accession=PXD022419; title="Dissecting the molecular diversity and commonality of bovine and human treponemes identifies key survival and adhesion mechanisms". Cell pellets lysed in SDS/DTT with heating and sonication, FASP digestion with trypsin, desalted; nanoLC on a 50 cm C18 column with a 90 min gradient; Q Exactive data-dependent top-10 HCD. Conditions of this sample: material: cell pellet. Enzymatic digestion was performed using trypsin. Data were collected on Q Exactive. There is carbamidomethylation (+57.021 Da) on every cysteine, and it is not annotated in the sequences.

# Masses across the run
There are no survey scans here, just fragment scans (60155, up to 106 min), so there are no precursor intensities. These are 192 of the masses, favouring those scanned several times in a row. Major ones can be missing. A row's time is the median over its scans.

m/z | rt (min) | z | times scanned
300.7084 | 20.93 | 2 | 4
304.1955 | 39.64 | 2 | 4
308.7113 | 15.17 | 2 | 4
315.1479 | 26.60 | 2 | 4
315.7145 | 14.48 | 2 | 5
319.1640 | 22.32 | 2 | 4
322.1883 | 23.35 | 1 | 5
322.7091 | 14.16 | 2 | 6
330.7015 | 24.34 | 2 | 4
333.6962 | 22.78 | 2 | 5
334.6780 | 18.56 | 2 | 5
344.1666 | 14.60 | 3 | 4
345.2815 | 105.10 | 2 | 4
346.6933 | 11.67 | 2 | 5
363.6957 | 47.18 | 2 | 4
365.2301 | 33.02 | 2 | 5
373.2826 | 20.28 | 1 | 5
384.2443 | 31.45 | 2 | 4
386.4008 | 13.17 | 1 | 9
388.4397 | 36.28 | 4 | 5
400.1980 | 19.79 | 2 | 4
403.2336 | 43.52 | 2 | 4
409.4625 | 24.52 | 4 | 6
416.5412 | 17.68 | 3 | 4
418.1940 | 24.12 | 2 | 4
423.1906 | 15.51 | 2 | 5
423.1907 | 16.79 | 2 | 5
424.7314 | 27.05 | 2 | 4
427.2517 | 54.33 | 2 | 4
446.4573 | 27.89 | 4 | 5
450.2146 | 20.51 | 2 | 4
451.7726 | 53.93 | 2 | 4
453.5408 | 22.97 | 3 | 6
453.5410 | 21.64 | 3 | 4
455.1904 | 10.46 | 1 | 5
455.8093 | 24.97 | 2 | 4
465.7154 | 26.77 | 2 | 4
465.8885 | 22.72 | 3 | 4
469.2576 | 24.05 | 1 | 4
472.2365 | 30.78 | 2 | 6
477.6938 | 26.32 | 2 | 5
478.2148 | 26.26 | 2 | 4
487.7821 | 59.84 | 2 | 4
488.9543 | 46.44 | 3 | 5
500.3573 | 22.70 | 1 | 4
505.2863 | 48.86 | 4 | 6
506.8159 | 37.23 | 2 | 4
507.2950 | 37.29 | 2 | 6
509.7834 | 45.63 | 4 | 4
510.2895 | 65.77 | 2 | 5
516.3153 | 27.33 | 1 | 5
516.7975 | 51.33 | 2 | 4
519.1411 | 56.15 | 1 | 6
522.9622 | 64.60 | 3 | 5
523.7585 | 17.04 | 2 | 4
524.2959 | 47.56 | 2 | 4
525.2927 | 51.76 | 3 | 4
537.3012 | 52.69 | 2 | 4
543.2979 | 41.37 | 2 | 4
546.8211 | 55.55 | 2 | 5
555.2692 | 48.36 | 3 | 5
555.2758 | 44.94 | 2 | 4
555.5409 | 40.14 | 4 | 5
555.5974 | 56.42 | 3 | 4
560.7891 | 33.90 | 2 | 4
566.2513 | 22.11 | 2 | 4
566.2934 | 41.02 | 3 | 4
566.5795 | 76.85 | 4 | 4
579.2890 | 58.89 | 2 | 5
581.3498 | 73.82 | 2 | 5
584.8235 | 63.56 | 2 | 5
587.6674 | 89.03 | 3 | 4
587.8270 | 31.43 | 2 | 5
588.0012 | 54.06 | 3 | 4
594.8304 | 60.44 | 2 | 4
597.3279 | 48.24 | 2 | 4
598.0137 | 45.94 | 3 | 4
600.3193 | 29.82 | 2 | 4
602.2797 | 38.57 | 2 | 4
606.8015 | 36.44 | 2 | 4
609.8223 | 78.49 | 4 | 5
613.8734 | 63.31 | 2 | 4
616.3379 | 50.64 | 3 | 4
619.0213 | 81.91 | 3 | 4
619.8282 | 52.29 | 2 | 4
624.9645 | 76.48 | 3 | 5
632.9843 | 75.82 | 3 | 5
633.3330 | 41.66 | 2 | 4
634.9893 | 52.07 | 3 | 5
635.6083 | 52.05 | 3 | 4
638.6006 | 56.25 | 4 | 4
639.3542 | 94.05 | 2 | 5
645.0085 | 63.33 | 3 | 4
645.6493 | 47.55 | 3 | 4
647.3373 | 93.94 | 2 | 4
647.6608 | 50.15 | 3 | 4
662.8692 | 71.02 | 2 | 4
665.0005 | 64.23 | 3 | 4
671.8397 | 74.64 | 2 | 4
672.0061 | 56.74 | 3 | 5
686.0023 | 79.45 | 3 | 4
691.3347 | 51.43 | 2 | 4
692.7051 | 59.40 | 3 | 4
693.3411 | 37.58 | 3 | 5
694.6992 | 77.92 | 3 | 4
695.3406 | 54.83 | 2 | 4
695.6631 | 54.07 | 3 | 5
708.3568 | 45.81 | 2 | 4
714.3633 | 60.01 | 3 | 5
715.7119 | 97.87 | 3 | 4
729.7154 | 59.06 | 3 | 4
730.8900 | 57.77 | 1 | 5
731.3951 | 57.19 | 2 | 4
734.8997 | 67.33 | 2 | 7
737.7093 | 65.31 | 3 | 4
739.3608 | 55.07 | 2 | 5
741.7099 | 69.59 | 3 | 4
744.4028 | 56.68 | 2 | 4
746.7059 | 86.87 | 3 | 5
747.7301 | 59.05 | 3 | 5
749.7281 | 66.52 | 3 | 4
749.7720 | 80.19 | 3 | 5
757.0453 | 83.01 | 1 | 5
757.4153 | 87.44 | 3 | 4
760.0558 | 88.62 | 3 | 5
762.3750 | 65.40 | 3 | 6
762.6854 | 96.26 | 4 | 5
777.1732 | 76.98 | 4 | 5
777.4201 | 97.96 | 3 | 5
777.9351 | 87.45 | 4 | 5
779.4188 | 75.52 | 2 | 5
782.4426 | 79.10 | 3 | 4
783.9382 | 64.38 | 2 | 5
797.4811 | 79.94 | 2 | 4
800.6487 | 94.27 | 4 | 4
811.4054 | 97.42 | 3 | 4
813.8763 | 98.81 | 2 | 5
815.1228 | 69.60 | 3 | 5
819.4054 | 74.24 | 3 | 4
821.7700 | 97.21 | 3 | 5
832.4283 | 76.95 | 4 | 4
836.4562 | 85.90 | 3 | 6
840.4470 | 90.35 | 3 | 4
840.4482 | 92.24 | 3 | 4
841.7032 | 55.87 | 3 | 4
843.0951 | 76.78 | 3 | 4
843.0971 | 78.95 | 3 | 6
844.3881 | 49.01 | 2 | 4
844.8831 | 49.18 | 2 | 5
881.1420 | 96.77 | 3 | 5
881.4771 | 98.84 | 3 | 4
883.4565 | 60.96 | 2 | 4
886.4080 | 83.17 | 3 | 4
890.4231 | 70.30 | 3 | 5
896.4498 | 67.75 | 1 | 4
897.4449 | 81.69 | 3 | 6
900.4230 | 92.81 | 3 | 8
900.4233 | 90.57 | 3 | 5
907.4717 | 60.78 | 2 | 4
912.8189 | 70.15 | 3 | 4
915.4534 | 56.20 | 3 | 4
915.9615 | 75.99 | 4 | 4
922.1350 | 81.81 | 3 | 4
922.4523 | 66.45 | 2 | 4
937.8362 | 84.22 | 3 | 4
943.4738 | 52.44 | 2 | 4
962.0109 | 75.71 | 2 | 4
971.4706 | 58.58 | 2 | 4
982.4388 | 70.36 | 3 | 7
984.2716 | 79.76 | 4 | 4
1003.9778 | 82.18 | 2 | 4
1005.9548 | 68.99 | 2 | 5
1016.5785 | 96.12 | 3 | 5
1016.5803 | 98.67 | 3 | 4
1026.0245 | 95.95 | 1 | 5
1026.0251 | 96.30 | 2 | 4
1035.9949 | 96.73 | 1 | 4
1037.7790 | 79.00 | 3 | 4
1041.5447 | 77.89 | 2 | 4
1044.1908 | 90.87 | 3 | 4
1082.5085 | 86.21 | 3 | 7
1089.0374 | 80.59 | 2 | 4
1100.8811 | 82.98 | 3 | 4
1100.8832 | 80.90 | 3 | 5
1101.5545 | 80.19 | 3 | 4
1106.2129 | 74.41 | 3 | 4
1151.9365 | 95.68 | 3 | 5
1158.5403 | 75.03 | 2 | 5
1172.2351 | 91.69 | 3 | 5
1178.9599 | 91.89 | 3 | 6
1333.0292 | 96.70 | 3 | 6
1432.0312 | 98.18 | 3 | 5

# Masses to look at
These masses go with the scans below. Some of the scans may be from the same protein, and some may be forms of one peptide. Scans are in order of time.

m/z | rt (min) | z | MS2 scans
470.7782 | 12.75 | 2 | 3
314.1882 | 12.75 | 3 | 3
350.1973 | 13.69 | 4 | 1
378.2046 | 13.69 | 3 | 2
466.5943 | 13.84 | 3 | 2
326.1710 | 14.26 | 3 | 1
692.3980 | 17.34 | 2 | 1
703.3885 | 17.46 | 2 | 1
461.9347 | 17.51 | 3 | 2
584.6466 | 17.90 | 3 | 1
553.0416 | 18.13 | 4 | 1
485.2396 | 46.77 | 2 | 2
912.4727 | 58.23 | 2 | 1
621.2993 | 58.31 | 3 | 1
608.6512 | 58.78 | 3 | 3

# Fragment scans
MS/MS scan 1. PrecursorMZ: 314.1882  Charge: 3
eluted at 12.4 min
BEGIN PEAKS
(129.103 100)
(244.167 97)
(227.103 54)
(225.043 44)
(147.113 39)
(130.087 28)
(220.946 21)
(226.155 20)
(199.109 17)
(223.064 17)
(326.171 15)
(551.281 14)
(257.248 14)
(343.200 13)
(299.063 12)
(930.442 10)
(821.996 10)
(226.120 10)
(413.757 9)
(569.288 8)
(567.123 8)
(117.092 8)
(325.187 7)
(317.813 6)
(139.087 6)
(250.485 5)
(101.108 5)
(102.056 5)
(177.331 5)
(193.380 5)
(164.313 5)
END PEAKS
Peptide call: KPEVKDPK
ID confidence: highly likely
Competing matches: none found
Ion assignments:
m/z 129.103: y1-H2O
m/z 244.167: y2
m/z 147.113: y1
m/z 130.087: y1-NH3
m/z 226.155: b2
m/z 326.171: int PEV
m/z 343.200: int VKD
m/z 101.108: a1
m/z 102.056: Imm-E

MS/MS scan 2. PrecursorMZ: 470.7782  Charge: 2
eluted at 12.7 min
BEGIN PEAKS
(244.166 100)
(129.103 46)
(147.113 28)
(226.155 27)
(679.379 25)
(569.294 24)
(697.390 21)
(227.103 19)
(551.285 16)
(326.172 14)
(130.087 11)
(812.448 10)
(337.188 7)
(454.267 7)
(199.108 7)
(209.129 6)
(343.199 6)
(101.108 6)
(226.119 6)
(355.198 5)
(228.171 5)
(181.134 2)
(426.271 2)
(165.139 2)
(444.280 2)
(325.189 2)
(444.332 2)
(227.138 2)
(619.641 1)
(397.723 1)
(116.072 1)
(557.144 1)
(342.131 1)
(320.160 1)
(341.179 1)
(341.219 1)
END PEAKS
Same neutral mass as scan 1, at another charge and at about the same time. The peaks in common include scan 1's b2, y1 and y2.
Peptide call: KPEVKDPK
ID confidence: almost certain
Competing matches: none found
Ion assignments:
m/z 244.166: y2
m/z 129.103: y1-H2O
m/z 147.113: y1
m/z 226.155: b2
m/z 679.379: b6-H2O
m/z 569.294: int PEVKD
m/z 697.390: b6
m/z 227.103: int PE
m/z 326.172: int PEV
m/z 130.087: y1-NH3
m/z 812.448: y7
m/z 337.188: b3-H2O
m/z 454.267: b4
m/z 199.108: int PE-CO
m/z 209.129: b2-NH3
m/z 343.199: int VKD
m/z 101.108: a1
m/z 355.198: b3
m/z 228.171: int VK
m/z 426.271: a4
m/z 227.138: y2-NH3
m/z 397.723: b7++
m/z 341.179: y3-H2O

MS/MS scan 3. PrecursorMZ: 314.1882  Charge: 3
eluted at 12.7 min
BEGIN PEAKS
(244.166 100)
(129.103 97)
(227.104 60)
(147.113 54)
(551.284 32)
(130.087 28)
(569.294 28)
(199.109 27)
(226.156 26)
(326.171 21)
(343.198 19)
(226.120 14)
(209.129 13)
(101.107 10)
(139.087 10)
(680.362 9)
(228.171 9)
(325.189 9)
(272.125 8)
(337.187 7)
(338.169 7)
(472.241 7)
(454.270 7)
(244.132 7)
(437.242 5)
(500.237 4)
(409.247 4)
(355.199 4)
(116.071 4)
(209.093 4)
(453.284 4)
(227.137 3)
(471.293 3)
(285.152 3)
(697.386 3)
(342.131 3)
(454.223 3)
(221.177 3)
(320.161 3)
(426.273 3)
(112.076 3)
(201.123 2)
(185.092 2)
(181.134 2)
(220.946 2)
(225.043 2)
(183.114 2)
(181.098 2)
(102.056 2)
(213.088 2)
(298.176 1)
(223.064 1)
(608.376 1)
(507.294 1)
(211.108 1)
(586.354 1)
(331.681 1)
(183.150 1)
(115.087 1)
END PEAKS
Same precursor as scan 1 and at about the same time. Shared peaks include that scan's b2, y1 and y2.
Peptide call: KPEVKDPK
ID confidence: almost certain
Competing matches: none found
Ion assignments:
m/z 244.166: y2
m/z 129.103: y1-H2O
m/z 227.104: int PE
m/z 147.113: y1
m/z 130.087: y1-NH3
m/z 569.294: int PEVKD
m/z 199.109: int PE-CO
m/z 226.156: b2
m/z 326.171: int PEV
m/z 343.198: int VKD
m/z 209.129: b2-NH3
m/z 101.107: a1
m/z 680.362: b6-NH3
m/z 228.171: int VK
m/z 337.187: b3-H2O
m/z 338.169: b3-NH3
m/z 472.241: int EVKD
m/z 454.270: b4
m/z 244.132: int KD
m/z 437.242: b4-NH3
m/z 355.199: b3
m/z 209.093: int PE-H2O
m/z 227.137: y2-NH3
m/z 697.386: b6
m/z 426.273: a4
m/z 185.092: int DP-CO
m/z 102.056: Imm-E
m/z 213.088: int DP
m/z 586.354: y5

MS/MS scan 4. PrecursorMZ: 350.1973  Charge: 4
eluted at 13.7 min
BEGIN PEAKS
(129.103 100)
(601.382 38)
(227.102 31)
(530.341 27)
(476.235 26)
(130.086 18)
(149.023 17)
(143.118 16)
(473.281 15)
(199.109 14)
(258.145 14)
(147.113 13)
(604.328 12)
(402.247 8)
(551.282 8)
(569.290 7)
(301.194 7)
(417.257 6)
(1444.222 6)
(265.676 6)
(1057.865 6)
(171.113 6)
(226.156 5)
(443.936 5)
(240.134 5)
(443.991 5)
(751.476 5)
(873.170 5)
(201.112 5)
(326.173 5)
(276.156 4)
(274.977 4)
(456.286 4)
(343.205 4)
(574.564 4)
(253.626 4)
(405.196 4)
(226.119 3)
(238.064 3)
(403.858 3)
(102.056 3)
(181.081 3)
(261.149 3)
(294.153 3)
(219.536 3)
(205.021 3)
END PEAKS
Peptide call: KPEVKDPKAEEK
ID confidence: almost certain
Competing matches: none found
Ion assignments:
m/z 129.103: y1-H2O
m/z 476.235: y4
m/z 130.086: y1-NH3
m/z 258.145: y2-H2O
m/z 147.113: y1
m/z 604.328: y5
m/z 226.156: b2
m/z 276.156: y2
m/z 405.196: y3
m/z 102.056: Imm-E
m/z 294.153: y5-NH3++

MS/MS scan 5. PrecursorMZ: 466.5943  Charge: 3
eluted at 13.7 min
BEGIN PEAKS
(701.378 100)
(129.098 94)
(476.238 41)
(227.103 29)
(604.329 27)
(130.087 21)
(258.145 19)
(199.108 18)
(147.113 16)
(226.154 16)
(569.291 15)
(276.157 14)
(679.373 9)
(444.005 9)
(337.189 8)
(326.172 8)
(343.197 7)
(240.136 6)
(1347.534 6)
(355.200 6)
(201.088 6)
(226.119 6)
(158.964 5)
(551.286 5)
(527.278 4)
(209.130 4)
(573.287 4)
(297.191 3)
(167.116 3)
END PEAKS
Same neutral mass as scan 4, at another charge and at about the same time. Recurring here: scan 4's b2, y1, y2, y4 and y5.
Peptide call: KPEVKDPKAEEK
ID confidence: almost certain
Competing matches: none found
Ion assignments:
m/z 701.378: y6
m/z 476.238: y4
m/z 227.103: int PE
m/z 604.329: y5
m/z 130.087: y1-NH3
m/z 258.145: y2-H2O
m/z 199.108: int PE-CO
m/z 147.113: y1
m/z 226.154: b2
m/z 569.291: int PEVKD
m/z 276.157: y2
m/z 679.373: b6-H2O
m/z 337.189: b3-H2O
m/z 326.172: int PEV
m/z 343.197: int VKD
m/z 355.200: b3
m/z 201.088: int AE
m/z 209.130: b2-NH3
m/z 297.191: int PKA

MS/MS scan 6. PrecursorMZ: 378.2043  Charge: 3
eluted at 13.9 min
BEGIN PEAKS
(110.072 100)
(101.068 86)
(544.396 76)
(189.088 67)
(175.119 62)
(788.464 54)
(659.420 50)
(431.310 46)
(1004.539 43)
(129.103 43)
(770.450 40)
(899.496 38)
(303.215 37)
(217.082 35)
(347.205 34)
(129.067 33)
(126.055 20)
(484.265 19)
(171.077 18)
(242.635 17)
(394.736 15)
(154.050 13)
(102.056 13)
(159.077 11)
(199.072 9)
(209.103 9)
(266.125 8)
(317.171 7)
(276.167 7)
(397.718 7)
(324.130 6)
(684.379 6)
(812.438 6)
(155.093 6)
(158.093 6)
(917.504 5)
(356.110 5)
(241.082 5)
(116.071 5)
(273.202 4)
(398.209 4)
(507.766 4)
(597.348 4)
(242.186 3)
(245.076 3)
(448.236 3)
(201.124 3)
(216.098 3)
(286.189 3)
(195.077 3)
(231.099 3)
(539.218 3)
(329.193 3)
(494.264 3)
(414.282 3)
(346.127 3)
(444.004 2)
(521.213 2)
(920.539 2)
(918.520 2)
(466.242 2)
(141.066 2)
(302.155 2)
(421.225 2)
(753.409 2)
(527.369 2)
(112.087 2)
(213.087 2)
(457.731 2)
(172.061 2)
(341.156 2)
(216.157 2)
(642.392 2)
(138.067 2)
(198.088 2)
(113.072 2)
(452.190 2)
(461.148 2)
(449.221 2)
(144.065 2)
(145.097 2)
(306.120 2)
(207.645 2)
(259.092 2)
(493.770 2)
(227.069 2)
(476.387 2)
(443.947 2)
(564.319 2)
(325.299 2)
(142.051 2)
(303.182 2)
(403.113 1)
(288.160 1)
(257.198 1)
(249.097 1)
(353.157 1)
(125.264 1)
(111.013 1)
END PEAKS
Peptide call: GASEEDLKKR
ID confidence: almost certain
Competing matches: none found
Ion assignments:
m/z 544.396: y4
m/z 189.088: int SE-CO
m/z 175.119: y1
m/z 788.464: y6
m/z 659.420: y5
m/z 431.310: y3
m/z 1004.539: y8
m/z 770.450: y6-H2O
m/z 899.496: y7-H2O
m/z 303.215: y2
m/z 217.082: int SE
m/z 129.067: b2
m/z 394.736: y6++
m/z 102.056: Imm-E
m/z 159.077: int AS
m/z 199.072: int SE-H2O
m/z 158.093: y1-NH3
m/z 917.504: y7
m/z 241.082: int EE-H2O
m/z 242.186: int LK
m/z 245.076: int ED
m/z 216.098: b3
m/z 286.189: y2-NH3
m/z 231.099: int EE-CO
m/z 494.264: y8-NH3++
m/z 414.282: y3-NH3
m/z 346.127: int SEE
m/z 141.066: int AS-H2O
m/z 527.369: y4-NH3
m/z 112.087: Imm-R-NH3
m/z 216.157: y3++
m/z 642.392: y5-NH3
m/z 198.088: b3-H2O
m/z 207.645: y3-NH3++
m/z 259.092: int EE
m/z 493.770: y8-H2O++
m/z 227.069: int ED-H2O
m/z 257.198: int KK
Likely also present: DAHQSLHATR/3 at m/z 379.19, with y2 276.167, b3 324.130, y3 347.205, b4 452.190, y4 484.265, b5 539.218, y5 597.348, y6 684.379, y7 812.438

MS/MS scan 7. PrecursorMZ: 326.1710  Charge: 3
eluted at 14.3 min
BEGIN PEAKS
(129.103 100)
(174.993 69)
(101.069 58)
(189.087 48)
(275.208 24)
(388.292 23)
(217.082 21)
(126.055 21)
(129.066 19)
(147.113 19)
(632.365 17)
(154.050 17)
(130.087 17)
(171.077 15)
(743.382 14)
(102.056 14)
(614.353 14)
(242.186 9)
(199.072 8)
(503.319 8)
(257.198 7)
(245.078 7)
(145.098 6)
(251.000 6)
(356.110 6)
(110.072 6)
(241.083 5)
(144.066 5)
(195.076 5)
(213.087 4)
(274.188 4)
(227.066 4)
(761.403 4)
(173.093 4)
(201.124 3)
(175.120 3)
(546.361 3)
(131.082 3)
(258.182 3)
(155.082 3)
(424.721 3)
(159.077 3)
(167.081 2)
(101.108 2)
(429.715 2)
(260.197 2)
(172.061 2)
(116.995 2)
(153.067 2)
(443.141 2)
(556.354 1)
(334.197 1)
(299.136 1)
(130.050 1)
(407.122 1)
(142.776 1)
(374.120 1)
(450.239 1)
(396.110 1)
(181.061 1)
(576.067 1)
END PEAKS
Compared with scan 6, the neutral mass is about 156.10 Da lighter. The peaks in common include scan 6's b2. Shifted by that mass: scan 6's y2 to 147.113 (y1 here), y3 to 275.208 (y2 here), y4 to 388.292 (y3 here), y5 to 503.319 (y4 here), y6 to 632.365 (y5 here).
Peptide call: GASEEDLKK
ID confidence: almost certain
Competing matches: none found
Ion assignments:
m/z 129.103: y1-H2O
m/z 101.069: a2
m/z 275.208: y2
m/z 388.292: y3
m/z 129.066: b2
m/z 147.113: y1
m/z 632.365: y5
m/z 130.087: y1-NH3
m/z 102.056: Imm-E
m/z 614.353: y5-H2O
m/z 503.319: y4
m/z 257.198: y2-H2O
m/z 356.110: int EED-H2O
m/z 761.403: y6
m/z 258.182: y2-NH3
m/z 424.721: y7++
m/z 101.108: Imm-K
m/z 374.120: int EED

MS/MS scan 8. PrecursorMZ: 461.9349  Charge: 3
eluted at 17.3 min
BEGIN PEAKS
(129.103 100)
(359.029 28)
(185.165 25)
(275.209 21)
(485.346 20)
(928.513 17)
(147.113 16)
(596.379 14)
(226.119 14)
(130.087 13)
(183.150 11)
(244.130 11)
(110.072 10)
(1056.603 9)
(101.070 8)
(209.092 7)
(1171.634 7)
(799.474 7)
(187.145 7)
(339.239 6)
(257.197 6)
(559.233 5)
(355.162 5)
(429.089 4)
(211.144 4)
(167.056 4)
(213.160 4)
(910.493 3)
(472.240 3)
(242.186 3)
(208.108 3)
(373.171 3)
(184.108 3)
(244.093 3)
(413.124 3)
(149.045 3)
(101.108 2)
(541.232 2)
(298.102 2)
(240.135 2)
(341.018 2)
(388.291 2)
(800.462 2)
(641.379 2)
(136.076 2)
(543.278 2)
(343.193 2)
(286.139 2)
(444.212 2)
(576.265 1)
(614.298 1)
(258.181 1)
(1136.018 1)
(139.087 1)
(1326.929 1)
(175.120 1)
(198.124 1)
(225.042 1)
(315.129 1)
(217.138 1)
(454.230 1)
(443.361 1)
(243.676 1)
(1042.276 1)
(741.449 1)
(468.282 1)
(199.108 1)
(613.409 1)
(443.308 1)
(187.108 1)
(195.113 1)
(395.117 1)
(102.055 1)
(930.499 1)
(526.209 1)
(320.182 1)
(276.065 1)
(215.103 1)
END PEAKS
Peptide call: IVDKEADQPIKK
ID confidence: almost certain
Competing matches: none found
Ion assignments:
m/z 129.103: y1-H2O
m/z 185.165: a2
m/z 275.209: y2
m/z 485.346: y4
m/z 928.513: y8
m/z 147.113: y1
m/z 596.379: y5-NH3
m/z 130.087: y1-NH3
m/z 1056.603: y9
m/z 101.070: Imm-Q
m/z 1171.634: y10
m/z 799.474: y7
m/z 339.239: int PIK
m/z 257.197: y2-H2O
m/z 355.162: int DKE-H2O
m/z 213.160: b2
m/z 910.493: y8-H2O
m/z 472.240: int VDKE
m/z 373.171: int DKE
m/z 101.108: Imm-K
m/z 388.291: y3
m/z 444.212: int DKEA
m/z 258.181: y2-NH3
m/z 315.129: int ADQ
m/z 454.230: int DQPI
m/z 613.409: y5
m/z 102.055: Imm-E

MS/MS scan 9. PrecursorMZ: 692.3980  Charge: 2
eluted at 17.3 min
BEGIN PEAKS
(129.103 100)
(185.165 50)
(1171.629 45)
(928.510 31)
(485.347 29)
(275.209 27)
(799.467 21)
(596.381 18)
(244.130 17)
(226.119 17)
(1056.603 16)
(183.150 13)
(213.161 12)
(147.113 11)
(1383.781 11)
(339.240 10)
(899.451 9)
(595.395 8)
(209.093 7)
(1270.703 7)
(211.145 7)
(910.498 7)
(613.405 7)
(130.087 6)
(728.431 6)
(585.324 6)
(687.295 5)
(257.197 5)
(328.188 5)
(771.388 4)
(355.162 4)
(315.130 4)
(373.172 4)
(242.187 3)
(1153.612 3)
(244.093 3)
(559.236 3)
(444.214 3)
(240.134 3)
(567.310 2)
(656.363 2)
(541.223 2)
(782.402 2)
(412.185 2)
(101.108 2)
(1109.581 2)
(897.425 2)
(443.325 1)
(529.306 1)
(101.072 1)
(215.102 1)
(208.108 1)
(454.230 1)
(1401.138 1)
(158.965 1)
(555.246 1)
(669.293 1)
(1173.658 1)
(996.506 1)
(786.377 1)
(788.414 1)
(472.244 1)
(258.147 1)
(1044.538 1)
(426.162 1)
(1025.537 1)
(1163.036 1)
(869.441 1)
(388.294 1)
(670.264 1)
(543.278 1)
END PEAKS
The same neutral mass as scan 8, in a different charge state and at about the same time. The peaks in common include scan 8's y2, y3, y4, y5, y7, y8, y9 and y10.
Peptide call: IVDKEADQPIKK
ID confidence: almost certain
Competing matches: none found
Ion assignments:
m/z 129.103: y1-H2O
m/z 185.165: a2
m/z 1171.629: y10
m/z 928.510: y8
m/z 485.347: y4
m/z 275.209: y2
m/z 799.467: y7
m/z 596.381: y5-NH3
m/z 244.130: int DK
m/z 226.119: int QP
m/z 1056.603: y9
m/z 183.150: int PI-CO
m/z 213.161: b2
m/z 147.113: y1
m/z 1383.781: precursor
m/z 339.240: int PIK
m/z 899.451: b8
m/z 1270.703: y11
m/z 211.145: int PI
m/z 910.498: y8-H2O
m/z 613.405: y5
m/z 130.087: y1-NH3
m/z 728.431: y6
m/z 585.324: b5
m/z 257.197: y2-H2O
m/z 328.188: b3
m/z 771.388: b7
m/z 355.162: int DKE-H2O
m/z 315.130: int ADQ
m/z 373.172: int DKE
m/z 242.187: int IK
m/z 1153.612: y10-H2O
m/z 244.093: int DQ
m/z 240.134: int KE-H2O
m/z 567.310: b5-H2O
m/z 656.363: b6
m/z 412.185: int ADQP
m/z 101.108: Imm-K
m/z 1109.581: b10
m/z 101.072: Imm-Q
m/z 215.102: int VD
m/z 454.230: int DQPI
m/z 996.506: b9
m/z 472.244: int VDKE
m/z 258.147: int KE
m/z 388.294: y3

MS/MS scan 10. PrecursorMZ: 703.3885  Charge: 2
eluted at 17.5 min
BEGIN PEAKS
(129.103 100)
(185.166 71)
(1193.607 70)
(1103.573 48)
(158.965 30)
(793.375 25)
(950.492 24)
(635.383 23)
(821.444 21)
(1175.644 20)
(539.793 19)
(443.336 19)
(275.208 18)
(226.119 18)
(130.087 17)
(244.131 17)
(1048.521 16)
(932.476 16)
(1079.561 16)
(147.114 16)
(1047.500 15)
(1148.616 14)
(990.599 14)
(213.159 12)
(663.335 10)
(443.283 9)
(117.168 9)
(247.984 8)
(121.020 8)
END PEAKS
Relative to scan 8, the neutral mass is about 21.98 Da heavier. The peaks in common include that scan's b2, y1 and y2. Moved by the same mass: scan 8's y7 to 821.444, y8 to 950.492, y10 to 1193.607.
Peptide call: IVDKEADQPIKK and a sodium ion in place of a proton (+21.982 Da), position not fixed by the fragments
ID confidence: highly likely
Competing matches: none found
Ion assignments:
m/z 129.103: y1-H2O
m/z 185.166: a2
m/z 1193.607: y10
m/z 793.375: b7
m/z 950.492: y8
m/z 821.444: y7
m/z 539.793: y9++
m/z 275.208: y2
m/z 226.119: int QP
m/z 130.087: y1-NH3
m/z 244.131: int DK
m/z 932.476: y8-H2O
m/z 147.114: y1
m/z 213.159: b2

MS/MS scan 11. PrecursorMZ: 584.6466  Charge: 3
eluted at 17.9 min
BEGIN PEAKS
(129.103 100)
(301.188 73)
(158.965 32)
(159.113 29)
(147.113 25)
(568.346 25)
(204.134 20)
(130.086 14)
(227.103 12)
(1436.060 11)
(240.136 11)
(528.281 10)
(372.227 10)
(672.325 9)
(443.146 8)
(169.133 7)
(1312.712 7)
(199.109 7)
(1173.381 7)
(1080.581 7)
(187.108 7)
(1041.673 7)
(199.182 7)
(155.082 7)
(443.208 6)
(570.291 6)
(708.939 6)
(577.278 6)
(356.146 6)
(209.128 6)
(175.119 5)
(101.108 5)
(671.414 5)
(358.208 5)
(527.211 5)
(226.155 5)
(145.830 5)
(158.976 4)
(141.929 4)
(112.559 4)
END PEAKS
Peptide call: KPEETSPGTEKPVAPGK
ID confidence: highly likely
Competing matches: none found
Ion assignments:
m/z 129.103: y1-H2O
m/z 301.188: y3
m/z 147.113: y1
m/z 568.346: y6
m/z 204.134: y2
m/z 130.086: y1-NH3
m/z 372.227: y4
m/z 672.325: b6
m/z 187.108: y2-NH3
m/z 356.146: int PEE
m/z 209.128: b2-NH3
m/z 101.108: a1
m/z 226.155: b2

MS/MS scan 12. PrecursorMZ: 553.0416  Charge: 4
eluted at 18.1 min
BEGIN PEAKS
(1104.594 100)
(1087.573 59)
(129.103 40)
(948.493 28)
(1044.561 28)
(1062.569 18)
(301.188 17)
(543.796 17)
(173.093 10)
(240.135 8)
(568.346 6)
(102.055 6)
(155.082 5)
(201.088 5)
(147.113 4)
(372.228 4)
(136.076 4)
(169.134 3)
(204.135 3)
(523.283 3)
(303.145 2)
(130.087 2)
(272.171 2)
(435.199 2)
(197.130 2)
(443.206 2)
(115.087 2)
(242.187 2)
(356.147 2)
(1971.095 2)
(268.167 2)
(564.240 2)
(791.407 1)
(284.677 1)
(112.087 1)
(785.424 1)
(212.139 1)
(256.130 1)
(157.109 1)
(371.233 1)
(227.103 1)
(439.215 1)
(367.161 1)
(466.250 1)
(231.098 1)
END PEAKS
Against scan 11, this peptide measures about 457.22 Da heavier. The peaks in common include scan 11's y1, y2, y3, y4 and y6.
Peptide call: AEEKKPEETSPGTEKPVAPGK
ID confidence: highly likely
Competing matches: none found
Ion assignments:
m/z 129.103: y1-H2O
m/z 301.188: y3
m/z 173.093: a2
m/z 568.346: y6
m/z 102.055: Imm-E
m/z 201.088: b2
m/z 147.113: y1
m/z 372.228: y4
m/z 204.135: y2
m/z 130.087: y1-NH3
m/z 284.677: y6++

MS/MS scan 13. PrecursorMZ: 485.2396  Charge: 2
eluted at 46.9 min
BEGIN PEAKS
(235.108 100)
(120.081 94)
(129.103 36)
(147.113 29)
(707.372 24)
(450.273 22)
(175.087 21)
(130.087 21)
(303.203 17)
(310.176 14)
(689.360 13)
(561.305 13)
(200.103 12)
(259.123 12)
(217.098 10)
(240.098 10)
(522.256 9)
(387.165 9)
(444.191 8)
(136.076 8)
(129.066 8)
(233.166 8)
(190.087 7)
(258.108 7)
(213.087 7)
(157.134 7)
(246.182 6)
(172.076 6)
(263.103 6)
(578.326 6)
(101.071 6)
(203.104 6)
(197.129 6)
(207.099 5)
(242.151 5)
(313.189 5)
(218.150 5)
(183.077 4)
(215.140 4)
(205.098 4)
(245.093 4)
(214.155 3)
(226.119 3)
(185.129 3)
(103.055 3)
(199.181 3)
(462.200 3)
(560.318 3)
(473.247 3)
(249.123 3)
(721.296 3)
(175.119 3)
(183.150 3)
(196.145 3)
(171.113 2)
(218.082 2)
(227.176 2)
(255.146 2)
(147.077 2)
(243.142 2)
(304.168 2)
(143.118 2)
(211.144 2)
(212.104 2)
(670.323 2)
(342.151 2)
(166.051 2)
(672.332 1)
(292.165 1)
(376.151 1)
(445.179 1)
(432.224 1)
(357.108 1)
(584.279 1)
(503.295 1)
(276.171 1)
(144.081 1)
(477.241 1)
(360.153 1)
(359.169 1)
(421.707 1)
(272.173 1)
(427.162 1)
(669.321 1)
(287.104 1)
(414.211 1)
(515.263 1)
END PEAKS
Peptide call: DFEQFGVK
ID confidence: almost certain
Competing matches: none found
Ion assignments:
m/z 235.108: a2
m/z 120.081: Imm-F
m/z 129.103: y1-H2O
m/z 147.113: y1
m/z 707.372: y6
m/z 450.273: y4
m/z 130.087: y1-NH3
m/z 303.203: y3
m/z 689.360: y6-H2O
m/z 561.305: y5-NH3
m/z 240.098: int EQ-H2O
m/z 258.108: int EQ
m/z 246.182: y2
m/z 263.103: b2
m/z 578.326: y5
m/z 101.071: Imm-Q
m/z 205.098: int FG
m/z 245.093: b2-H2O
m/z 462.200: int EQFG
m/z 304.168: int FGV
m/z 432.224: int QFGV

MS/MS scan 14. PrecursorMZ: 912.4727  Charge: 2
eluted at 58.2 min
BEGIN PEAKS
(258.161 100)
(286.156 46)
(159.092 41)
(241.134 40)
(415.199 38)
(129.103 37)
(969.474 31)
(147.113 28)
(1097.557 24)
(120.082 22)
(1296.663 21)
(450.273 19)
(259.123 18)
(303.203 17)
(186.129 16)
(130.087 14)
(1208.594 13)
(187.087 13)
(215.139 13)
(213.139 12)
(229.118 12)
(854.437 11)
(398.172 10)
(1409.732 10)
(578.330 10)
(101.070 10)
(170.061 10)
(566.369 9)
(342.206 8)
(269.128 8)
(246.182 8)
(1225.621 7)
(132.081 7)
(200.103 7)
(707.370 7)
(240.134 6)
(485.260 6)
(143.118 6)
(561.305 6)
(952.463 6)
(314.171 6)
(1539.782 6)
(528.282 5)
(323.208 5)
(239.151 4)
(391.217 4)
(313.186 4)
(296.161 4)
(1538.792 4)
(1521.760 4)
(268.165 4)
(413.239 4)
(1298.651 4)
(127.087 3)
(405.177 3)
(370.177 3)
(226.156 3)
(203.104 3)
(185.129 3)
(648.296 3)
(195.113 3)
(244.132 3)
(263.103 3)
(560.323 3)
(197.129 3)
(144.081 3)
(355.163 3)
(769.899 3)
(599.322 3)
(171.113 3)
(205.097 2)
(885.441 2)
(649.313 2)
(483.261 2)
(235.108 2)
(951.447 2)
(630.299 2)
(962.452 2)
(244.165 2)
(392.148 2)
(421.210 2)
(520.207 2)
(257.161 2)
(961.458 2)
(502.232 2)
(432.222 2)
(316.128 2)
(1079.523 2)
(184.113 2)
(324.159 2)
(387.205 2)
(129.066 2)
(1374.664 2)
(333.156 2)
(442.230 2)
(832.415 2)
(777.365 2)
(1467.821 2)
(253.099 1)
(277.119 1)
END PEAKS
Relative to scan 13, this peptide measures about 854.47 Da heavier. The peaks in common include scan 13's y1, y2, y3, y4, y5 and y6.
Peptide call: WVELAQKDFEQFGVK
ID confidence: almost certain
Competing matches: none found
Ion assignments:
m/z 258.161: a2
m/z 286.156: b2
m/z 159.092: Imm-W
m/z 415.199: b3
m/z 129.103: y1-H2O
m/z 969.474: y8
m/z 147.113: y1
m/z 1097.557: y9
m/z 120.082: Imm-F
m/z 1296.663: y11
m/z 450.273: y4
m/z 303.203: y3
m/z 130.087: y1-NH3
m/z 1208.594: y10-NH3
m/z 229.118: int VE
m/z 854.437: y7
m/z 1409.732: y12
m/z 578.330: y5
m/z 101.070: Imm-Q
m/z 342.206: int VEL
m/z 246.182: y2
m/z 1225.621: y10
m/z 200.103: int AQ
m/z 707.370: y6
m/z 561.305: y5-NH3
m/z 314.171: int ELA
m/z 528.282: b4
m/z 313.186: int LAQ
m/z 296.161: int ELA-H2O
m/z 1538.792: y13
m/z 1521.760: b12
m/z 413.239: int VELA
m/z 405.177: int FEQ
m/z 185.129: int LA
m/z 263.103: int DF
m/z 769.899: y13++
m/z 599.322: b5
m/z 205.097: int FG
m/z 235.108: int DF-CO
m/z 951.447: y8-H2O
m/z 392.148: int DFE
m/z 520.207: int DFEQ
m/z 257.161: int QK
m/z 432.222: int QFGV
m/z 387.205: a3
m/z 1374.664: b11
m/z 333.156: int QFG
m/z 442.230: int ELAQ
m/z 277.119: int FE

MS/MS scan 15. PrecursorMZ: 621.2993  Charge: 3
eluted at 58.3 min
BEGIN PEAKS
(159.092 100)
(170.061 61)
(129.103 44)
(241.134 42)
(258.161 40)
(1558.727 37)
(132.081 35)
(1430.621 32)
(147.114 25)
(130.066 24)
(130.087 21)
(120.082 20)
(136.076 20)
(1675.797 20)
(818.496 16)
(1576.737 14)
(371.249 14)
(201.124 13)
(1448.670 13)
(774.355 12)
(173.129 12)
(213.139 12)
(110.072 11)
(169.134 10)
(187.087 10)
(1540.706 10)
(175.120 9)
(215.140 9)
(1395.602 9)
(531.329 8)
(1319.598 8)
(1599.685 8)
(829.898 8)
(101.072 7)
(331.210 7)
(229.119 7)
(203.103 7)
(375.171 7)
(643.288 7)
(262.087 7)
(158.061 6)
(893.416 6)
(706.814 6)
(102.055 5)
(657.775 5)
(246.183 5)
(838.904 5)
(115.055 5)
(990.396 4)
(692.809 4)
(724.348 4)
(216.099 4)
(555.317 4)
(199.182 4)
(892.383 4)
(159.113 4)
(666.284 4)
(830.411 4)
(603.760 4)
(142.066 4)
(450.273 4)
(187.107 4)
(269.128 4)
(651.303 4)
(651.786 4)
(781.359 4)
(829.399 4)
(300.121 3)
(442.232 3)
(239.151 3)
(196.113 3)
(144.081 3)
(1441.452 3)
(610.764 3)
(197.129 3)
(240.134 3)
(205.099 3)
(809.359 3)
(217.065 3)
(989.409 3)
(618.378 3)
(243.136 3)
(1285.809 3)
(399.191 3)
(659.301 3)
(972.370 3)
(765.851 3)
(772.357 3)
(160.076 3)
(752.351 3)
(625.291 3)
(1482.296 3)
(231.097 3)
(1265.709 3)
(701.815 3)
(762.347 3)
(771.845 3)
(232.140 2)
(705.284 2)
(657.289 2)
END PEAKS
Relative to scan 14, this peptide measures about 37.95 Da heavier. Recurring here: scan 14's y1, y2 and y4. Shifted by that mass: that scan's y7 to 892.383, y13 to 1576.737.
Peptide call: WVELAQKDFEQFGVK with a calcium ion in place of two protons (+37.947 Da); the site is not settled
ID confidence: highly likely
Competing matches: none found
Ion assignments:
m/z 159.092: Imm-W
m/z 129.103: y1-H2O
m/z 258.161: a2
m/z 1558.727: y13-H2O
m/z 147.114: y1
m/z 130.087: y1-NH3
m/z 120.082: Imm-F
m/z 1675.797: y14
m/z 1576.737: y13
m/z 1395.602: b11-NH3
m/z 1599.685: b13-NH3
m/z 829.898: y14-NH3++
m/z 101.072: Imm-Q
m/z 706.814: b11++
m/z 102.055: Imm-E
m/z 246.183: y2
m/z 990.396: y8-NH3
m/z 724.348: y12++
m/z 892.383: y7
m/z 450.273: y4
m/z 829.399: y14-H2O++
m/z 442.232: int ELAQ
m/z 989.409: y8-H2O
m/z 659.301: y11-NH3++
m/z 771.845: b12-NH3++

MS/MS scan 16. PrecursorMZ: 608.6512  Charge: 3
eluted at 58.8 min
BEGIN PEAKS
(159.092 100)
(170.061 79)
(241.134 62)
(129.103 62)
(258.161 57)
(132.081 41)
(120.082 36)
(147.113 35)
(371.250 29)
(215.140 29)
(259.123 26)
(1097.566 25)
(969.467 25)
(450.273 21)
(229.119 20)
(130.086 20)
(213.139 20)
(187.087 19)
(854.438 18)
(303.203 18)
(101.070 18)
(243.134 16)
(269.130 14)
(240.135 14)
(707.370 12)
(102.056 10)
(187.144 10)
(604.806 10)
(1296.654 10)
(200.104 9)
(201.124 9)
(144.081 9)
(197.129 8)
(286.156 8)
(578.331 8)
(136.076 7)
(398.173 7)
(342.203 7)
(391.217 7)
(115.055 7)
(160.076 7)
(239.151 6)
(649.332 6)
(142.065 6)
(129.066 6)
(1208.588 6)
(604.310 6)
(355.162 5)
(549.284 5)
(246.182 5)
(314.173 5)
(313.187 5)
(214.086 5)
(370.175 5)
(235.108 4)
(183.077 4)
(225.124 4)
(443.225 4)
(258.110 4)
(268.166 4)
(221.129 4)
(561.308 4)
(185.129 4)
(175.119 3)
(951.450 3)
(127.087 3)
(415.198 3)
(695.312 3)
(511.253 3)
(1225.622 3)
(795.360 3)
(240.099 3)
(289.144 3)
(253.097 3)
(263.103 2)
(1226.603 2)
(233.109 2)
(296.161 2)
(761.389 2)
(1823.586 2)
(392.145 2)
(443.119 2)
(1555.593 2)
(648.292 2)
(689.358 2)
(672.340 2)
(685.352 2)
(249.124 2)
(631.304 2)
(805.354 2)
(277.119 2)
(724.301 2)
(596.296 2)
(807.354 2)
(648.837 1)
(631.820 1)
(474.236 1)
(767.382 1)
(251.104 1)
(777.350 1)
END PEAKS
Same neutral mass as scan 14, in a different charge state. Shared peaks include that scan's y4, y5, y6, y7, y8, y9, y10 and y11.
Peptide call: WVELAQKDFEQFGVK
ID confidence: almost certain
Competing matches: none found
Ion assignments:
m/z 159.092: Imm-W
m/z 129.103: y1-H2O
m/z 258.161: a2
m/z 120.082: Imm-F
m/z 147.113: y1
m/z 1097.566: y9
m/z 969.467: y8
m/z 450.273: y4
m/z 130.086: y1-NH3
m/z 854.438: y7
m/z 303.203: y3
m/z 101.070: Imm-Q
m/z 707.370: y6
m/z 102.056: Imm-E
m/z 604.806: y10-NH3++
m/z 1296.654: y11
m/z 286.156: b2
m/z 578.331: y5
m/z 342.203: int VEL
m/z 1208.588: y10-NH3
m/z 604.310: y10-H2O++
m/z 549.284: y9++
m/z 246.182: y2
m/z 314.173: int ELA
m/z 313.187: int LAQ
m/z 443.225: int AQKD
m/z 561.308: y5-NH3
m/z 951.450: y8-H2O
m/z 415.198: b3
m/z 1225.622: y10
m/z 296.161: int ELA-H2O
m/z 761.389: y13-NH3++
m/z 392.145: int DFE
m/z 689.358: y6-H2O
m/z 648.837: y11++

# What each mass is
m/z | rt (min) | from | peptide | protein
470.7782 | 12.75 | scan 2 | KPEVKDPK | PrrA (A0A191VM84)
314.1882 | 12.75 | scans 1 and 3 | KPEVKDPK | PrrA (A0A191VM84)
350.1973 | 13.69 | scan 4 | KPEVKDPKAEEK | PrrA (A0A191VM84)
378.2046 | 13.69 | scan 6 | GASEEDLKKR | PrrA (A0A191VM84)
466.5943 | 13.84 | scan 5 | KPEVKDPKAEEK | PrrA (A0A191VM84)
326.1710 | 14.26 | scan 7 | GASEEDLKK | PrrA (A0A191VM84)
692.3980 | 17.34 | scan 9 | IVDKEADQPIKK | PrrA (A0A191VM84)
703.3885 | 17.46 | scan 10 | IVDKEADQPIKK plus a sodium ion in place of a proton (+21.982 Da), site not determined | PrrA (A0A191VM84)
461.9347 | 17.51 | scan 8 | IVDKEADQPIKK | PrrA (A0A191VM84)
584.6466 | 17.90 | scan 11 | KPEETSPGTEKPVAPGK | PrrA (A0A191VM84)
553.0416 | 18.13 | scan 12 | AEEKKPEETSPGTEKPVAPGK | PrrA (A0A191VM84)
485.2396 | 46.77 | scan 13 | DFEQFGVK | PrrA (A0A191VM84)
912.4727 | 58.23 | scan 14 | WVELAQKDFEQFGVK | PrrA (A0A191VM84)
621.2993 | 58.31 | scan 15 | WVELAQKDFEQFGVK plus a calcium ion in place of two protons (+37.947 Da), site not determined | PrrA (A0A191VM84)
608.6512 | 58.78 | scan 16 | WVELAQKDFEQFGVK | PrrA (A0A191VM84)

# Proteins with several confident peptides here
- Scans 1, 2, 3, 4, 5, 6, 7, 8, 9, 10, 11, 12, 13, 14, 15 and 16: 9 peptides of PrrA (A0A191VM84, Treponema phagedenis). These scans cover residues 41-52, 61-81 and 188-224 of its 301 residues.